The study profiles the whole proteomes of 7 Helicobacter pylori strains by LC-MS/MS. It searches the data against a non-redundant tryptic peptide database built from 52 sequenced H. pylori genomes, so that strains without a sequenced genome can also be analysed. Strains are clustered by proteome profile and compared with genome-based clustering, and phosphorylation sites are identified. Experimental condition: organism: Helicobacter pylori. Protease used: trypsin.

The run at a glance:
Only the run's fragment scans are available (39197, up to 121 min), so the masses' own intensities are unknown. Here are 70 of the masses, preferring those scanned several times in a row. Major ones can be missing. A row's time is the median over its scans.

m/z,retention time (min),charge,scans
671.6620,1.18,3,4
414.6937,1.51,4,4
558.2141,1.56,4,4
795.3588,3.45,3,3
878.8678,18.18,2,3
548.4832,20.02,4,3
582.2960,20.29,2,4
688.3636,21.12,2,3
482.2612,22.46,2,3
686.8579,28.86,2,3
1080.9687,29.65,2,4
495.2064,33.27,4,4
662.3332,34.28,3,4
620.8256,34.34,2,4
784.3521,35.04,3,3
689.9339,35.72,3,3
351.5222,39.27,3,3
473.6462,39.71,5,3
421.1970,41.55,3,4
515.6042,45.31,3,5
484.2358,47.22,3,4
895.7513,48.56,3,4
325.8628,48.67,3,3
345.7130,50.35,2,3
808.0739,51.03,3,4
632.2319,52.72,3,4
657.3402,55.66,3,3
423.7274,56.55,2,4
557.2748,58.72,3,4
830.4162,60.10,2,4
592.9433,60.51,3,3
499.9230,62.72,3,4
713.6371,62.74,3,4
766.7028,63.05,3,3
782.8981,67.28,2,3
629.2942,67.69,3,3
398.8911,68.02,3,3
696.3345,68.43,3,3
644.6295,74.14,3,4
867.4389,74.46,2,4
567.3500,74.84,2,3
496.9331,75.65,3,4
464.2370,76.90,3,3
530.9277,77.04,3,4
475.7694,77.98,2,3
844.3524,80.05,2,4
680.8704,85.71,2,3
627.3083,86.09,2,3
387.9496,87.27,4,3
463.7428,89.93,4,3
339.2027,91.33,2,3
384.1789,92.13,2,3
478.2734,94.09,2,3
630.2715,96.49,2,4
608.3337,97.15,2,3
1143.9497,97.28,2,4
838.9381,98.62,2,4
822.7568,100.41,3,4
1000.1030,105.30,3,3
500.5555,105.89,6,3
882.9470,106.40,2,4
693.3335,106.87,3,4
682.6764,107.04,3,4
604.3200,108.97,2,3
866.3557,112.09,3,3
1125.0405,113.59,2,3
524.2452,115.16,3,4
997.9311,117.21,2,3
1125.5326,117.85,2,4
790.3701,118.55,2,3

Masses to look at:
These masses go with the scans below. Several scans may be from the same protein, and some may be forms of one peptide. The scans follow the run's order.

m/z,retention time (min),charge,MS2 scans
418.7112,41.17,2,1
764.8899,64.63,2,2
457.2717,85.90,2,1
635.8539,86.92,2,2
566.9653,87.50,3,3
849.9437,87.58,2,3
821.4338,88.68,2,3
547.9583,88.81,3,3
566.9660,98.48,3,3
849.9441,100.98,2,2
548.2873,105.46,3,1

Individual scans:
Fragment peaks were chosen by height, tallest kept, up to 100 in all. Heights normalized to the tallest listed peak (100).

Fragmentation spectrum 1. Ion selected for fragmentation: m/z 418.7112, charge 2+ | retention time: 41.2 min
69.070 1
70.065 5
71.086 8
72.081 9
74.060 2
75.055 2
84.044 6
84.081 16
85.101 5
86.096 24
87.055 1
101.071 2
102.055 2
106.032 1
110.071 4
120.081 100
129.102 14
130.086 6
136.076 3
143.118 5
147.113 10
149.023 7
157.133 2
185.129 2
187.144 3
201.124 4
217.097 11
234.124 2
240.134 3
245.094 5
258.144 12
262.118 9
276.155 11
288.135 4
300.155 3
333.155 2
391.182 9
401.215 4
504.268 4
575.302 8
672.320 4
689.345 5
Fragment ions: y1 +K 147.113, y2 +E 276.155, y3 +D 391.182, y4 +L 504.268, y5 +A 575.302, y6 +N 689.345, b2 +FN 262.118, b3 +A 333.155, y1-H2O 129.102, y1-NH3 130.086, y2-H2O 258.144, y6-NH3 672.320, b2-NH3 245.094, a2 234.124, int(AL-CO) 157.133, int(AL) 185.129, int(ALD) 300.155, immonium E-H2O 84.044, immonium K-NH3 84.081, immonium L/I 86.096, immonium N 87.055, immonium E 102.055, immonium F 120.081
Peptide matches:
1. FNALDEK (prob. 65%)
2. FNAIDEK (prob. 35%)
Source protein: Uncharacterized protein (HPKE_08670, A0A7G1HMT2)

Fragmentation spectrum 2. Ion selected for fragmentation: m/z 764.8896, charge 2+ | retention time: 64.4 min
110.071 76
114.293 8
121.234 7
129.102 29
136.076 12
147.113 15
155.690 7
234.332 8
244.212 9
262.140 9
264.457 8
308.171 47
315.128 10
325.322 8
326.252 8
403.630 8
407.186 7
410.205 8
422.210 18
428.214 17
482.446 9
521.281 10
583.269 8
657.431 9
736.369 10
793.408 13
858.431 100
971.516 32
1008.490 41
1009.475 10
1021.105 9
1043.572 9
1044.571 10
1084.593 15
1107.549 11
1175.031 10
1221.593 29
Fragment ions: y1 +K 147.113, y2 +D 262.140, y5 +SAY 583.269, y7 +PL 793.408, y10 +GSA 1008.490, y11 +V 1107.549, y12 +N 1221.593, b3 +VAH 308.171, b4 +N 422.210, b5 +V 521.281, b8 +GSA 736.369, y1-H2O 129.102, y3-H2O 407.186, immonium H 110.071, immonium Y 136.076
Peptide matches:
1. VAHNVGSAPLSAYDK (prob. 99%)
Source protein: Cag pathogenicity island protein (cagA, Q9RF16)

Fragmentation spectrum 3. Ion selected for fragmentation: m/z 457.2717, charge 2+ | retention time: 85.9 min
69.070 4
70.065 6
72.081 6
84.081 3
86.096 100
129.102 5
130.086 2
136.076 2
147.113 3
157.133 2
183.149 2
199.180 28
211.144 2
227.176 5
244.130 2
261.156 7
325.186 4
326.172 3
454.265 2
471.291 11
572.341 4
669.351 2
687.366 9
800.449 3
Fragment ions: y1 +K 147.113, y2 +N 261.156, y4 +PL 471.291, y5 +T 572.341, y6 +D 687.366, y7 +L 800.449, b2 +IL 227.176, y1-H2O 129.102, y1-NH3 130.086, y2-NH3 244.130, y4-NH3 454.265, y6-H2O 669.351, a2 199.180, int(PL-CO) 183.149, int(PL) 211.144, int(PLN) 325.186, immonium P 70.065, immonium K-NH3 84.081, immonium L/I 86.096
Peptide matches:
1. ILDTPLNK (prob. 99%)
Source protein: Porphobilinogen deaminase (hemC, P56140)

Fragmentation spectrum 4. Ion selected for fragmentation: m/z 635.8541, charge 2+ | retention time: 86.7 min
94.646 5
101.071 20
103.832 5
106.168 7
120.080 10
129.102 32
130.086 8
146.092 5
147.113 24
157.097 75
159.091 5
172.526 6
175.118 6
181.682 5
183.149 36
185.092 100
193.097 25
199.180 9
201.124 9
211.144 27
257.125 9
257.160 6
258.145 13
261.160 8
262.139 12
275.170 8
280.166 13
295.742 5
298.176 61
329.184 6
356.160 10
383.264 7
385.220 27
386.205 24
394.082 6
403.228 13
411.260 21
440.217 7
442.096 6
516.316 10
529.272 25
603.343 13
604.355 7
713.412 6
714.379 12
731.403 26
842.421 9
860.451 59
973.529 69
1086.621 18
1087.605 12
Fragment ions: y1 +K 147.113, y2 +Q 275.170, y3 +Q 403.228, y4 +I 516.316, y5 +S 603.343, y6 +Q 731.403, y7 +E 860.451, y8 +L 973.529, y9 +I 1086.621, b2 +SP 185.092, b3 +I 298.176, b4 +L 411.260, y1-H2O 129.102, y1-NH3 130.086, y2-H2O 257.160, y2-NH3 258.145, y3-H2O 385.220, y3-NH3 386.205, y6-NH3 714.379, y7-H2O 842.421, b3-H2O 280.166, a2 157.097, a4 383.264, int(PI-CO) 183.149, int(SI) 201.124, int(PI) 211.144, int(QQ) 257.125, int(QSI) 329.184, immonium Q 101.071
Peptide matches:
1. SPILEQSIQQK (prob. 99%)
Source protein: Uncharacterized protein (HPKE_08670, A0A7G1HMT2)

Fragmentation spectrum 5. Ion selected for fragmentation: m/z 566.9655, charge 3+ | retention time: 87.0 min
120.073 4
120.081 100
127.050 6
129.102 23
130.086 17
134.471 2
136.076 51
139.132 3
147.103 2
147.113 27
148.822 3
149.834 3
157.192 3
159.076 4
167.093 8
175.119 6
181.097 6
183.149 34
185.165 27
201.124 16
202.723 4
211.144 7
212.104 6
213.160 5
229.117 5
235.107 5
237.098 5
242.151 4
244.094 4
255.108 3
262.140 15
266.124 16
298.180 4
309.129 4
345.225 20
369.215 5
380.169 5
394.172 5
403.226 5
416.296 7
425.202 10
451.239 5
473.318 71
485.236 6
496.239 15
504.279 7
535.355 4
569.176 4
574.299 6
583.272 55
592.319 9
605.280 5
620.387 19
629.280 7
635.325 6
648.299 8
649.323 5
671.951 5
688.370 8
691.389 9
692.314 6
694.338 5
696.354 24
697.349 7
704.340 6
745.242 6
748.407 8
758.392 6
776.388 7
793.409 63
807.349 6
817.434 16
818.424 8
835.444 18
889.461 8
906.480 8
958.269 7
Compared with scan 2, the neutral mass is about 170.11 Da heavier. Shared peaks include that scan's y1, y2, y5 and y7. Moved by the same mass: scan 2's b4 to 592.319 (b5 here), b5 to 691.389 (b6 here), b8 to 906.480 (b9 here).
Fragment ions: y1 +K 147.113, y2 +D 262.140, y3 +Y 425.202, y4 +A 496.239, y5 +S 583.272, y6 +L 696.354, y7 +P 793.409, b2 +IV 213.160, b5 +AH(cam)N 592.319, b6 +V 691.389, b7 +G 748.407, b8 +S 835.444, b9 +A 906.480, y1-H2O 129.102, y1-NH3 130.086, y7-NH3 776.388, b8-H2O 817.434, a2 185.165, int(SA) 159.076, int(PL-CO) 183.149, int(LS) 201.124, int(PL) 211.144, int(AY) 235.107, int(AH(cam)) 266.124, int(H(cam)N) 309.129, int(SAPL) 369.215, int(AH(cam)N) 380.169, immonium Y 136.076
Peptide matches:
1. IVAH(cam)NVGSAPLSAYDK (prob. 60%)
2. (cam)-IVAHNVGSAPLSAYDK (prob. 10%)
3. other (prob. 30%)
Source protein: Cag pathogenicity island protein (cagA, Q9RF16), if the peptide is right

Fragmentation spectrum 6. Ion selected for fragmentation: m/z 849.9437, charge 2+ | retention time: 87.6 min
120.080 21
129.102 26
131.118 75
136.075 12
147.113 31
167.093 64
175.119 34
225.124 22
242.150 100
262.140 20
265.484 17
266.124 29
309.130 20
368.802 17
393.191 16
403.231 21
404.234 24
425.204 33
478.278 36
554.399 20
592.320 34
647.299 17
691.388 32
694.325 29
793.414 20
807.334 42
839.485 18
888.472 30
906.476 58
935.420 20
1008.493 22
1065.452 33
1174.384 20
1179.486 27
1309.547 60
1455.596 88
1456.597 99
Fragment ions: y1 +K 147.113, y2 +D 262.140, y3 +Y 425.204, y7 793.414, y10 +GSA 1008.493, b4 478.278, b5 +N 592.320, b6 +V 691.388, b9 +GSA 906.476, y1-H2O 129.102, b9-H2O 888.472, immonium Y 136.075
Peptide matches:
1. (cam)-IVAHNVGSAPLSAYDK (prob. 20%)
2. IVAH(cam)NVGSAPLSAYDK (prob. 20%)
3. other (prob. 60%)
Source protein: Cag pathogenicity island protein (cagA, Q9RF16), if the peptide is right

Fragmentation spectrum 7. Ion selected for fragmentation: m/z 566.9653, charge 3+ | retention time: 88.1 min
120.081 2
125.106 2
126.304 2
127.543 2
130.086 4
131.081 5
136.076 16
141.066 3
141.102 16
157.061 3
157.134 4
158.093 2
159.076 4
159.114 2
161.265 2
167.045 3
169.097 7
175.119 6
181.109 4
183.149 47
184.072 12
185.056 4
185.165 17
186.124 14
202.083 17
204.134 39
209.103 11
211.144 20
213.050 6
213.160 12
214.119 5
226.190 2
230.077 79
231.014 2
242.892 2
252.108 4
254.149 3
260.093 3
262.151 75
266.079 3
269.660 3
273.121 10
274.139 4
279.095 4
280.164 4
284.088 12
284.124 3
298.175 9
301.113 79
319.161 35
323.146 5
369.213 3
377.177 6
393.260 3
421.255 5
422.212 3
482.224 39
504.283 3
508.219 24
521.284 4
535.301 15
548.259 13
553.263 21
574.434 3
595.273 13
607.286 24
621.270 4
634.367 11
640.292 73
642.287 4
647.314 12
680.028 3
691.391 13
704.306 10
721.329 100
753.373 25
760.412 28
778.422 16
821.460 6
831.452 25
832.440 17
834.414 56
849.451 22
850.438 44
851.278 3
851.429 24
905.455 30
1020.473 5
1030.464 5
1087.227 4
Fragment ions: y1 +K(cam) 204.134, y2 +D 319.161, y3 +Y 482.224, y4 +A 553.263, y5 +S 640.292, y6 +L 753.373, y7 +P 850.438, b2 +IV 213.160, b4 +AH 421.255, b5 +N 535.301, b6 +V 634.367, b7 +G 691.391, b8 +S 778.422, b9 +A 849.451, y1-H2O 186.124, b8-H2O 760.412, b9-H2O 831.452, b9-NH3 832.440, a2 185.165, a4 393.260, a9 821.460, int(PLS-H2O) 280.164, int(PLS) 298.175, int(AHN) 323.146, int(SAPL) 369.213, int(VAHN) 422.212, immonium Y 136.076
Peptide matches:
1. IVAHNVGSAPLSAYDK(cam) (prob. 70%)
2. other (prob. 30%)
Source protein: Cag pathogenicity island protein (cagA, Q9RF16), if the peptide is right

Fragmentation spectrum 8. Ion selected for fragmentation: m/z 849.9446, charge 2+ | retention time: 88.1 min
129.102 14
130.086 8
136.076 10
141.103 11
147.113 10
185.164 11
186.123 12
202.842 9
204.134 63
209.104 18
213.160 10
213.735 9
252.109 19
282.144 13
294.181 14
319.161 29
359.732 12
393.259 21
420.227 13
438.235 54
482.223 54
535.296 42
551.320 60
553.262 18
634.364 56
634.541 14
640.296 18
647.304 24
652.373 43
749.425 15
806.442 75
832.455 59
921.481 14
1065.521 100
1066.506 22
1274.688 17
Fragment ions: y1 +K 147.113, y2 +D(cam) 319.161, y3 +Y 482.223, y4 +A 553.262, y5 +S 640.296, y10 1065.521, b2 +IV 213.160, b5 +AHN 535.296, b6 +V 634.364, y1-H2O 129.102, y1-NH3 130.086, a2 185.164, immonium Y 136.076
Peptide matches:
1. IVAHNVGSAPLSAYD(cam)K (prob. 70%)
2. IVAHNVGSAPLSAYDK(cam) (prob. 5%)
3. other (prob. 25%)
Source protein: Cag pathogenicity island protein (cagA, Q9RF16), if the peptide is right

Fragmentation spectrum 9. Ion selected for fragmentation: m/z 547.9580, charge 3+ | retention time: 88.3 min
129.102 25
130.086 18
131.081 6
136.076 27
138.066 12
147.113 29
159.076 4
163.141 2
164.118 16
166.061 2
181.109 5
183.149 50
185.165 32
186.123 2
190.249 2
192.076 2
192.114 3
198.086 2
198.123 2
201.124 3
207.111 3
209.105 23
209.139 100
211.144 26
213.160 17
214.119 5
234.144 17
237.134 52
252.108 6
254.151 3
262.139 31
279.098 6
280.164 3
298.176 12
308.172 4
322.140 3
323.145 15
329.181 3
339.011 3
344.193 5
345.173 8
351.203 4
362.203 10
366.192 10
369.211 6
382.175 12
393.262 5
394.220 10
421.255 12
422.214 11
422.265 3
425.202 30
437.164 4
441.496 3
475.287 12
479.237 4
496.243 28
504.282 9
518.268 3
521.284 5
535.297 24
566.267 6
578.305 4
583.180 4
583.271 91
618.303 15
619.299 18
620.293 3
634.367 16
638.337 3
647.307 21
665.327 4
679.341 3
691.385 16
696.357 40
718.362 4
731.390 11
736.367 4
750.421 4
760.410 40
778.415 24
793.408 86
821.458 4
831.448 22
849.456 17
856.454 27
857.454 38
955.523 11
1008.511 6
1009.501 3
Against scan 2, this peptide measures about 113.09 Da heavier. Shared peaks include that scan's y1, y2, y5 and y7. Shifted by that mass: scan 2's b3 to 421.255 (b4 here), b4 to 535.297 (b5 here), b5 to 634.367 (b6 here), b8 to 849.456 (b9 here).
Fragment ions: y1 +K 147.113, y2 +D 262.139, y3 +Y 425.202, y4 +A 496.243, y5 +S 583.271, y6 +L 696.357, y7 +P 793.408, b2 +IV 213.160, b4 +AH 421.255, b5 +N 535.297, b6 +V 634.367, b7 +G 691.385, b8 +S 778.415, b9 +A 849.456, y1-H2O 129.102, y1-NH3 130.086, b5-NH3 518.268, b8-H2O 760.410, b9-H2O 831.448, a2 185.165, a4 393.262, a8 750.421, a9 821.458, int(SA-CO) 131.081, int(SA) 159.076, int(AH-CO) 181.109, int(PL-CO) 183.149, int(NV-CO) 186.123, int(LS) 201.124, int(AH) 209.105, int(PL) 211.144, int(NV) 214.119, int(HN) 252.108, int(YD) 279.098, int(PLS-H2O) 280.164, int(PLS) 298.176, int(VAH) 308.172, int(SAY) 322.140, int(AHN) 323.145, int(SAPL) 369.211, int(VAHN) 422.214, int(SAYD) 437.164, int(PLSAYD) 647.307, immonium Y 136.076
Peptide matches:
1. IVAHNVGSAPLSAYDK (prob. 99%)
Source protein: Cag pathogenicity island protein (cagA, Q9RF16)

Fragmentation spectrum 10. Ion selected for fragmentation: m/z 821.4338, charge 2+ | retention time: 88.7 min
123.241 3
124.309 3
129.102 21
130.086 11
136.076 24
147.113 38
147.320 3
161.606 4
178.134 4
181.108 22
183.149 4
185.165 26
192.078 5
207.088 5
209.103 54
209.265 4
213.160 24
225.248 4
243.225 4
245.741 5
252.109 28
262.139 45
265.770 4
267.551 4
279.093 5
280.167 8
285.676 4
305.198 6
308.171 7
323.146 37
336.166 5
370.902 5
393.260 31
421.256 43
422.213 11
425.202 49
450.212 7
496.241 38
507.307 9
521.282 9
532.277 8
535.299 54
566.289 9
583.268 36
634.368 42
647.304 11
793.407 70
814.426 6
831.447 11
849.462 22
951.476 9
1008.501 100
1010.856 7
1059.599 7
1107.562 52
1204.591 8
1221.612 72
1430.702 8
The same neutral mass as scan 9, in a different charge state and at about the same time. Recurring here: that scan's b6, b9, y1, y2, y3, y4, y5 and y7.
Fragment ions: y1 +K 147.113, y2 +D 262.139, y3 +Y 425.202, y4 +A 496.241, y5 +S 583.268, y7 +PL 793.407, y9 +SA 951.476, y10 +G 1008.501, y11 +V 1107.562, y12 +N 1221.612, b2 +IV 213.160, b4 +AH 421.256, b5 +N 535.299, b6 +V 634.368, b9 +GSA 849.462, b11 +PL 1059.599, y1-H2O 129.102, y1-NH3 130.086, y12-NH3 1204.591, b9-H2O 831.447, a2 185.165, a4 393.260, a5 507.307, int(AH-CO) 181.108, int(AH) 209.103, int(HN) 252.109, int(VAH) 308.171, int(AHN) 323.146, int(VAHN) 422.213, int(PLSAY) 532.277, int(PLSAYD) 647.304, immonium Y 136.076
Peptide matches:
1. IVAHNVGSAPLSAYDK (prob. 99%)
Source protein: Cag pathogenicity island protein (cagA, Q9RF16)

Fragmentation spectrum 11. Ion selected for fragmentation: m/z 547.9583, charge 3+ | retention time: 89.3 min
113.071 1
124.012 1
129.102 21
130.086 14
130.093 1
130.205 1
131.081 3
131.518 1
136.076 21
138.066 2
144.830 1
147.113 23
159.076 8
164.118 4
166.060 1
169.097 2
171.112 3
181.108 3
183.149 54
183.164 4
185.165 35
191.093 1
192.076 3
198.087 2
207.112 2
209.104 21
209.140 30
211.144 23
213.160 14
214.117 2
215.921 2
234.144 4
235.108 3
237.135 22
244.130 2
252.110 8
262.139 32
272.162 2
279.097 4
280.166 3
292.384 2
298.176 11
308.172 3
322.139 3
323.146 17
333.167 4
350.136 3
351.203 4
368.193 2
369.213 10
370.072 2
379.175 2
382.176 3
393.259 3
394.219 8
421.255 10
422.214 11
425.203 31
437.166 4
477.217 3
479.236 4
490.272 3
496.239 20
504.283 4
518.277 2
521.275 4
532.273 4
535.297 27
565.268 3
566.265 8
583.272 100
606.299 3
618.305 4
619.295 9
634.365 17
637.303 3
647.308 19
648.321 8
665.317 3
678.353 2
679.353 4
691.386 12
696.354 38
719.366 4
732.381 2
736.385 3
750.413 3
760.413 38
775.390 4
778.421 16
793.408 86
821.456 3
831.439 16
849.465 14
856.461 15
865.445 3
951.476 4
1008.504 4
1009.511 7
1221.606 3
Same neutral mass as scan 10, in a different charge state. Shared peaks include scan 10's y2, y3, y4, y5, y7, y9, y10 and y12.
Fragment ions: y1 +K 147.113, y2 +D 262.139, y3 +Y 425.203, y4 +A 496.239, y5 +S 583.272, y6 +L 696.354, y7 +P 793.408, y9 +SA 951.476, y10 +G 1008.504, y12 +NV 1221.606, b2 +IV 213.160, b4 +AH 421.255, b5 +N 535.297, b6 +V 634.365, b7 +G 691.386, b8 +S 778.421, b9 +A 849.465, y1-H2O 129.102, y1-NH3 130.086, y2-H2O 244.130, y7-H2O 775.390, b5-NH3 518.277, b8-H2O 760.413, b9-H2O 831.439, a2 185.165, a4 393.259, a9 821.456, int(SA-CO) 131.081, int(SA) 159.076, int(AP) 169.097, int(VA) 171.112, int(AH-CO) 181.108, int(PL-CO) 183.149, int(AY-CO) 207.112, int(AH) 209.104, int(PL) 211.144, int(NV) 214.117, int(AY) 235.108, int(HN) 252.110, int(LSA) 272.162, int(YD) 279.097, int(PLS-H2O) 280.166, int(PLS) 298.176, int(VAH) 308.172, int(SAY) 322.139, int(AHN) 323.146, int(AYD) 350.136, int(SAPL) 369.213, int(VAHN) 422.214, int(SAYD) 437.166, int(PLSAY) 532.273, immonium Y 136.076
Peptide matches:
1. IVAHNVGSAPLSAYDK (prob. 99%)
Source protein: Cag pathogenicity island protein (cagA, Q9RF16)

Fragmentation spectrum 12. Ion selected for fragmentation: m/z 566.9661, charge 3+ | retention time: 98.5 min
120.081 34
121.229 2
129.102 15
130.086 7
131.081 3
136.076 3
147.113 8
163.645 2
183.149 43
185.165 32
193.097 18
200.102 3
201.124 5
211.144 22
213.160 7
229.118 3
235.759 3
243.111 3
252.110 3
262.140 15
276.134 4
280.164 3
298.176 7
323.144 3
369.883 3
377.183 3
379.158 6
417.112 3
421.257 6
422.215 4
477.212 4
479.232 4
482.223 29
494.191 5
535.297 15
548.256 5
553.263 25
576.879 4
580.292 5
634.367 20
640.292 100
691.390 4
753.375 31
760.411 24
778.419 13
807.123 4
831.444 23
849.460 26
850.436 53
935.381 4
Compared with scan 11, the neutral mass is about 57.02 Da heavier. The peaks in common include that scan's b2, b4, b5, b6, b7, b8, b9 and y1. Shifted by that mass: that scan's y3 to 482.223, y4 to 553.263, y5 to 640.292, y6 to 753.375, y7 to 850.436.
Fragment ions: y1 +K 147.113, y3 +YD(cam) 482.223, y4 +A 553.263, y5 +S 640.292, y6 +L 753.375, y7 +P 850.436, b2 +IV 213.160, b4 +AH 421.257, b5 +N 535.297, b6 +V 634.367, b7 +G 691.390, b8 +S 778.419, b9 +A 849.460, y1-H2O 129.102, y1-NH3 130.086, b8-H2O 760.411, b9-H2O 831.444, a2 185.165, int(PL-CO) 183.149, int(LS) 201.124, int(PL) 211.144, int(HN) 252.110, int(PLS-H2O) 280.164, int(PLS) 298.176, int(AHN) 323.144, int(VAHN) 422.215, int(SAYD(cam)) 494.191, immonium Y 136.076
Peptide matches:
1. IVAHNVGSAPLSAYD(cam)K (prob. 60%)
2. other (prob. 40%)
Source protein: Cag pathogenicity island protein (cagA, Q9RF16), if the peptide is right

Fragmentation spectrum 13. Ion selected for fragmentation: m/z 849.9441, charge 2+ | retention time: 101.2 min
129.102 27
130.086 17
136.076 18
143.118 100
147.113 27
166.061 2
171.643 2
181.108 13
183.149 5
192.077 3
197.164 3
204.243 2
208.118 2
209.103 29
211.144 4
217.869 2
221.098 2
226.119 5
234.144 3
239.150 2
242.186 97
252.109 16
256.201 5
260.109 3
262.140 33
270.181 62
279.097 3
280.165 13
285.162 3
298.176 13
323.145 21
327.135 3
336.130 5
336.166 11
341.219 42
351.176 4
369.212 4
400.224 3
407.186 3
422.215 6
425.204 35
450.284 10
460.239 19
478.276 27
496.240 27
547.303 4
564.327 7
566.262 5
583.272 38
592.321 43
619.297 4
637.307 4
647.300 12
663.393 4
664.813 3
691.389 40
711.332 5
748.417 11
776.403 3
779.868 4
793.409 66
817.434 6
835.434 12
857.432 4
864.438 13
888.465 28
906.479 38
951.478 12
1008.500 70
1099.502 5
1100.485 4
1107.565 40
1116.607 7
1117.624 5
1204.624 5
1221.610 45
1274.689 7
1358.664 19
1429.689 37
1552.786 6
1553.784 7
Compared with scan 11, the neutral mass is about 57.02 Da heavier. Shared peaks include scan 11's y2, y3, y4, y5, y7, y9, y10 and y12. Moved by the same mass: that scan's b2 to 270.181, b4 to 478.276, b5 to 592.321, b6 to 691.389, b7 to 748.417.
Fragment ions: y1 +K 147.113, y2 +D 262.140, y3 +Y 425.204, y4 +A 496.240, y5 +S 583.272, y7 +PL 793.409, y8 +A 864.438, y9 +S 951.478, y10 +G 1008.500, y11 +V 1107.565, y12 +N 1221.610, y13 +H 1358.664, b2 +(cam)-IV 270.181, b3 +A 341.219, b4 +H 478.276, b5 +N 592.321, b6 +V 691.389, b7 +G 748.417, b8 +S 835.434, b9 +A 906.479, b11 +PL 1116.607, b13 +SA 1274.689, b15 +YD 1552.786, y1-H2O 129.102, y1-NH3 130.086, b8-H2O 817.434, b9-H2O 888.465, a1 143.118, a2 242.186, a4 450.284, a5 564.327, a6 663.393, int(AH-CO) 181.108, int(PL-CO) 183.149, int(AH) 209.103, int(PL) 211.144, int(HN) 252.109, int(YD) 279.097, int(PLS-H2O) 280.165, int(PLS) 298.176, int(AHN) 323.145, int(HNV) 351.176, int(SAPL) 369.212, int(VAHN) 422.215, int(PLSAYD) 647.300, immonium Y 136.076, b15 13C 1553.784
Peptide matches:
1. (cam)-IVAHNVGSAPLSAYDK (prob. 70%)
2. other (prob. 30%)
Source protein: Cag pathogenicity island protein (cagA, Q9RF16), if the peptide is right

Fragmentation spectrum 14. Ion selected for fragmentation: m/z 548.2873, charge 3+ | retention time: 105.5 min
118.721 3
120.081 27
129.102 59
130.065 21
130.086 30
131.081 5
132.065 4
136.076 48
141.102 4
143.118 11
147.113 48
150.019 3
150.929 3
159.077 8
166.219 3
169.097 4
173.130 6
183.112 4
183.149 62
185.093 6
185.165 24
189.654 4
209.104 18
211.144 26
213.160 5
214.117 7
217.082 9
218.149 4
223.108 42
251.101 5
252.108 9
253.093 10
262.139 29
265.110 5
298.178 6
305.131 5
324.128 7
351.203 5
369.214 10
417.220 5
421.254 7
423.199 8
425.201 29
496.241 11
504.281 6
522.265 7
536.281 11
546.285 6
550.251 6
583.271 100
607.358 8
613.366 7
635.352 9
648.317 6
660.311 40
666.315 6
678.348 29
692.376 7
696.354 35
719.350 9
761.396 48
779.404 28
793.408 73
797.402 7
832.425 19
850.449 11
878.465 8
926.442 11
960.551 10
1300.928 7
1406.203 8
Relative to scan 11, the neutral mass is about 0.99 Da heavier. Shared peaks include scan 11's b4, y1, y2, y3, y4, y5, y6 and y7. Shifted by that mass: that scan's b5 to 536.281, b6 to 635.352, b7 to 692.376, b8 to 779.404, b9 to 850.449.
Fragment ions: y1 +K 147.113, y2 +D 262.139, y3 +Y 425.201, y4 +A 496.241, y5 +S 583.271, y6 +L 696.354, y7 +P 793.408, b2 +IV 213.160, b4 +AH 421.254, b5 +N(deam) 536.281, b6 +V 635.352, b7 +G 692.376, b8 +S 779.404, b9 +A 850.449, y1-H2O 129.102, y1-NH3 130.086, y6-H2O 678.348, b8-H2O 761.396, b9-H2O 832.425, a2 185.165, a6 607.358, int(SA-CO) 131.081, int(AP-CO) 141.102, int(SA) 159.077, int(AP) 169.097, int(PL-CO) 183.149, int(AH) 209.104, int(PL) 211.144, int(HN(deam)) 253.093, int(PLS) 298.178, int(AHN(deam)) 324.128, int(SAPL) 369.214, int(VAHN(deam)) 423.199, immonium Y 136.076
Peptide matches:
1. IVAHN(deam)VGSAPLSAYDK (prob. 99%)
Source protein: Cag pathogenicity island protein (cagA, Q9RF16)

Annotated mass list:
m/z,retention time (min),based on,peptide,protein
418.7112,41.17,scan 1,FNALDEK (I or L uncertain),Uncharacterized protein (A0A7G1HMT2)
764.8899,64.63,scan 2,VAHNVGSAPLSAYDK,cagA
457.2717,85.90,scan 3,ILDTPLNK,hemC
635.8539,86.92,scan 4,SPILEQSIQQK,Uncharacterized protein (A0A7G1HMT2)
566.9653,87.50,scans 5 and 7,IVAHNVGSAPLSAYDK(cam) (uncertain),"cagA, if the peptide is right"
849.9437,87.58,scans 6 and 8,IVAHNVGSAPLSAYD(cam)K (uncertain),"cagA, if the peptide is right"
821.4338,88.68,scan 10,IVAHNVGSAPLSAYDK,cagA
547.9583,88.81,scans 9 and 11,IVAHNVGSAPLSAYDK,cagA
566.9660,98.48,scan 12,IVAHNVGSAPLSAYD(cam)K (uncertain),"cagA, if the peptide is right"
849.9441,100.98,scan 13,(cam)-IVAHNVGSAPLSAYDK (uncertain),"cagA, if the peptide is right"
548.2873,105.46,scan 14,IVAHN(deam)VGSAPLSAYDK,cagA

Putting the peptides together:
- Scans 1 and 4: 2 peptides of Uncharacterized protein (HPKE_08670, A0A7G1HMT2). These scans cover residues 112-122 and 149-155 of its 342 residues.
- Scans 2, 9, 10, 11 and 14: 2 peptides of Cag pathogenicity island protein (cagA, Q9RF16). These scans cover residues 1090-1105 of its 1173 residues. Scans 5, 6, 7, 8, 12 and 13 may belong here too.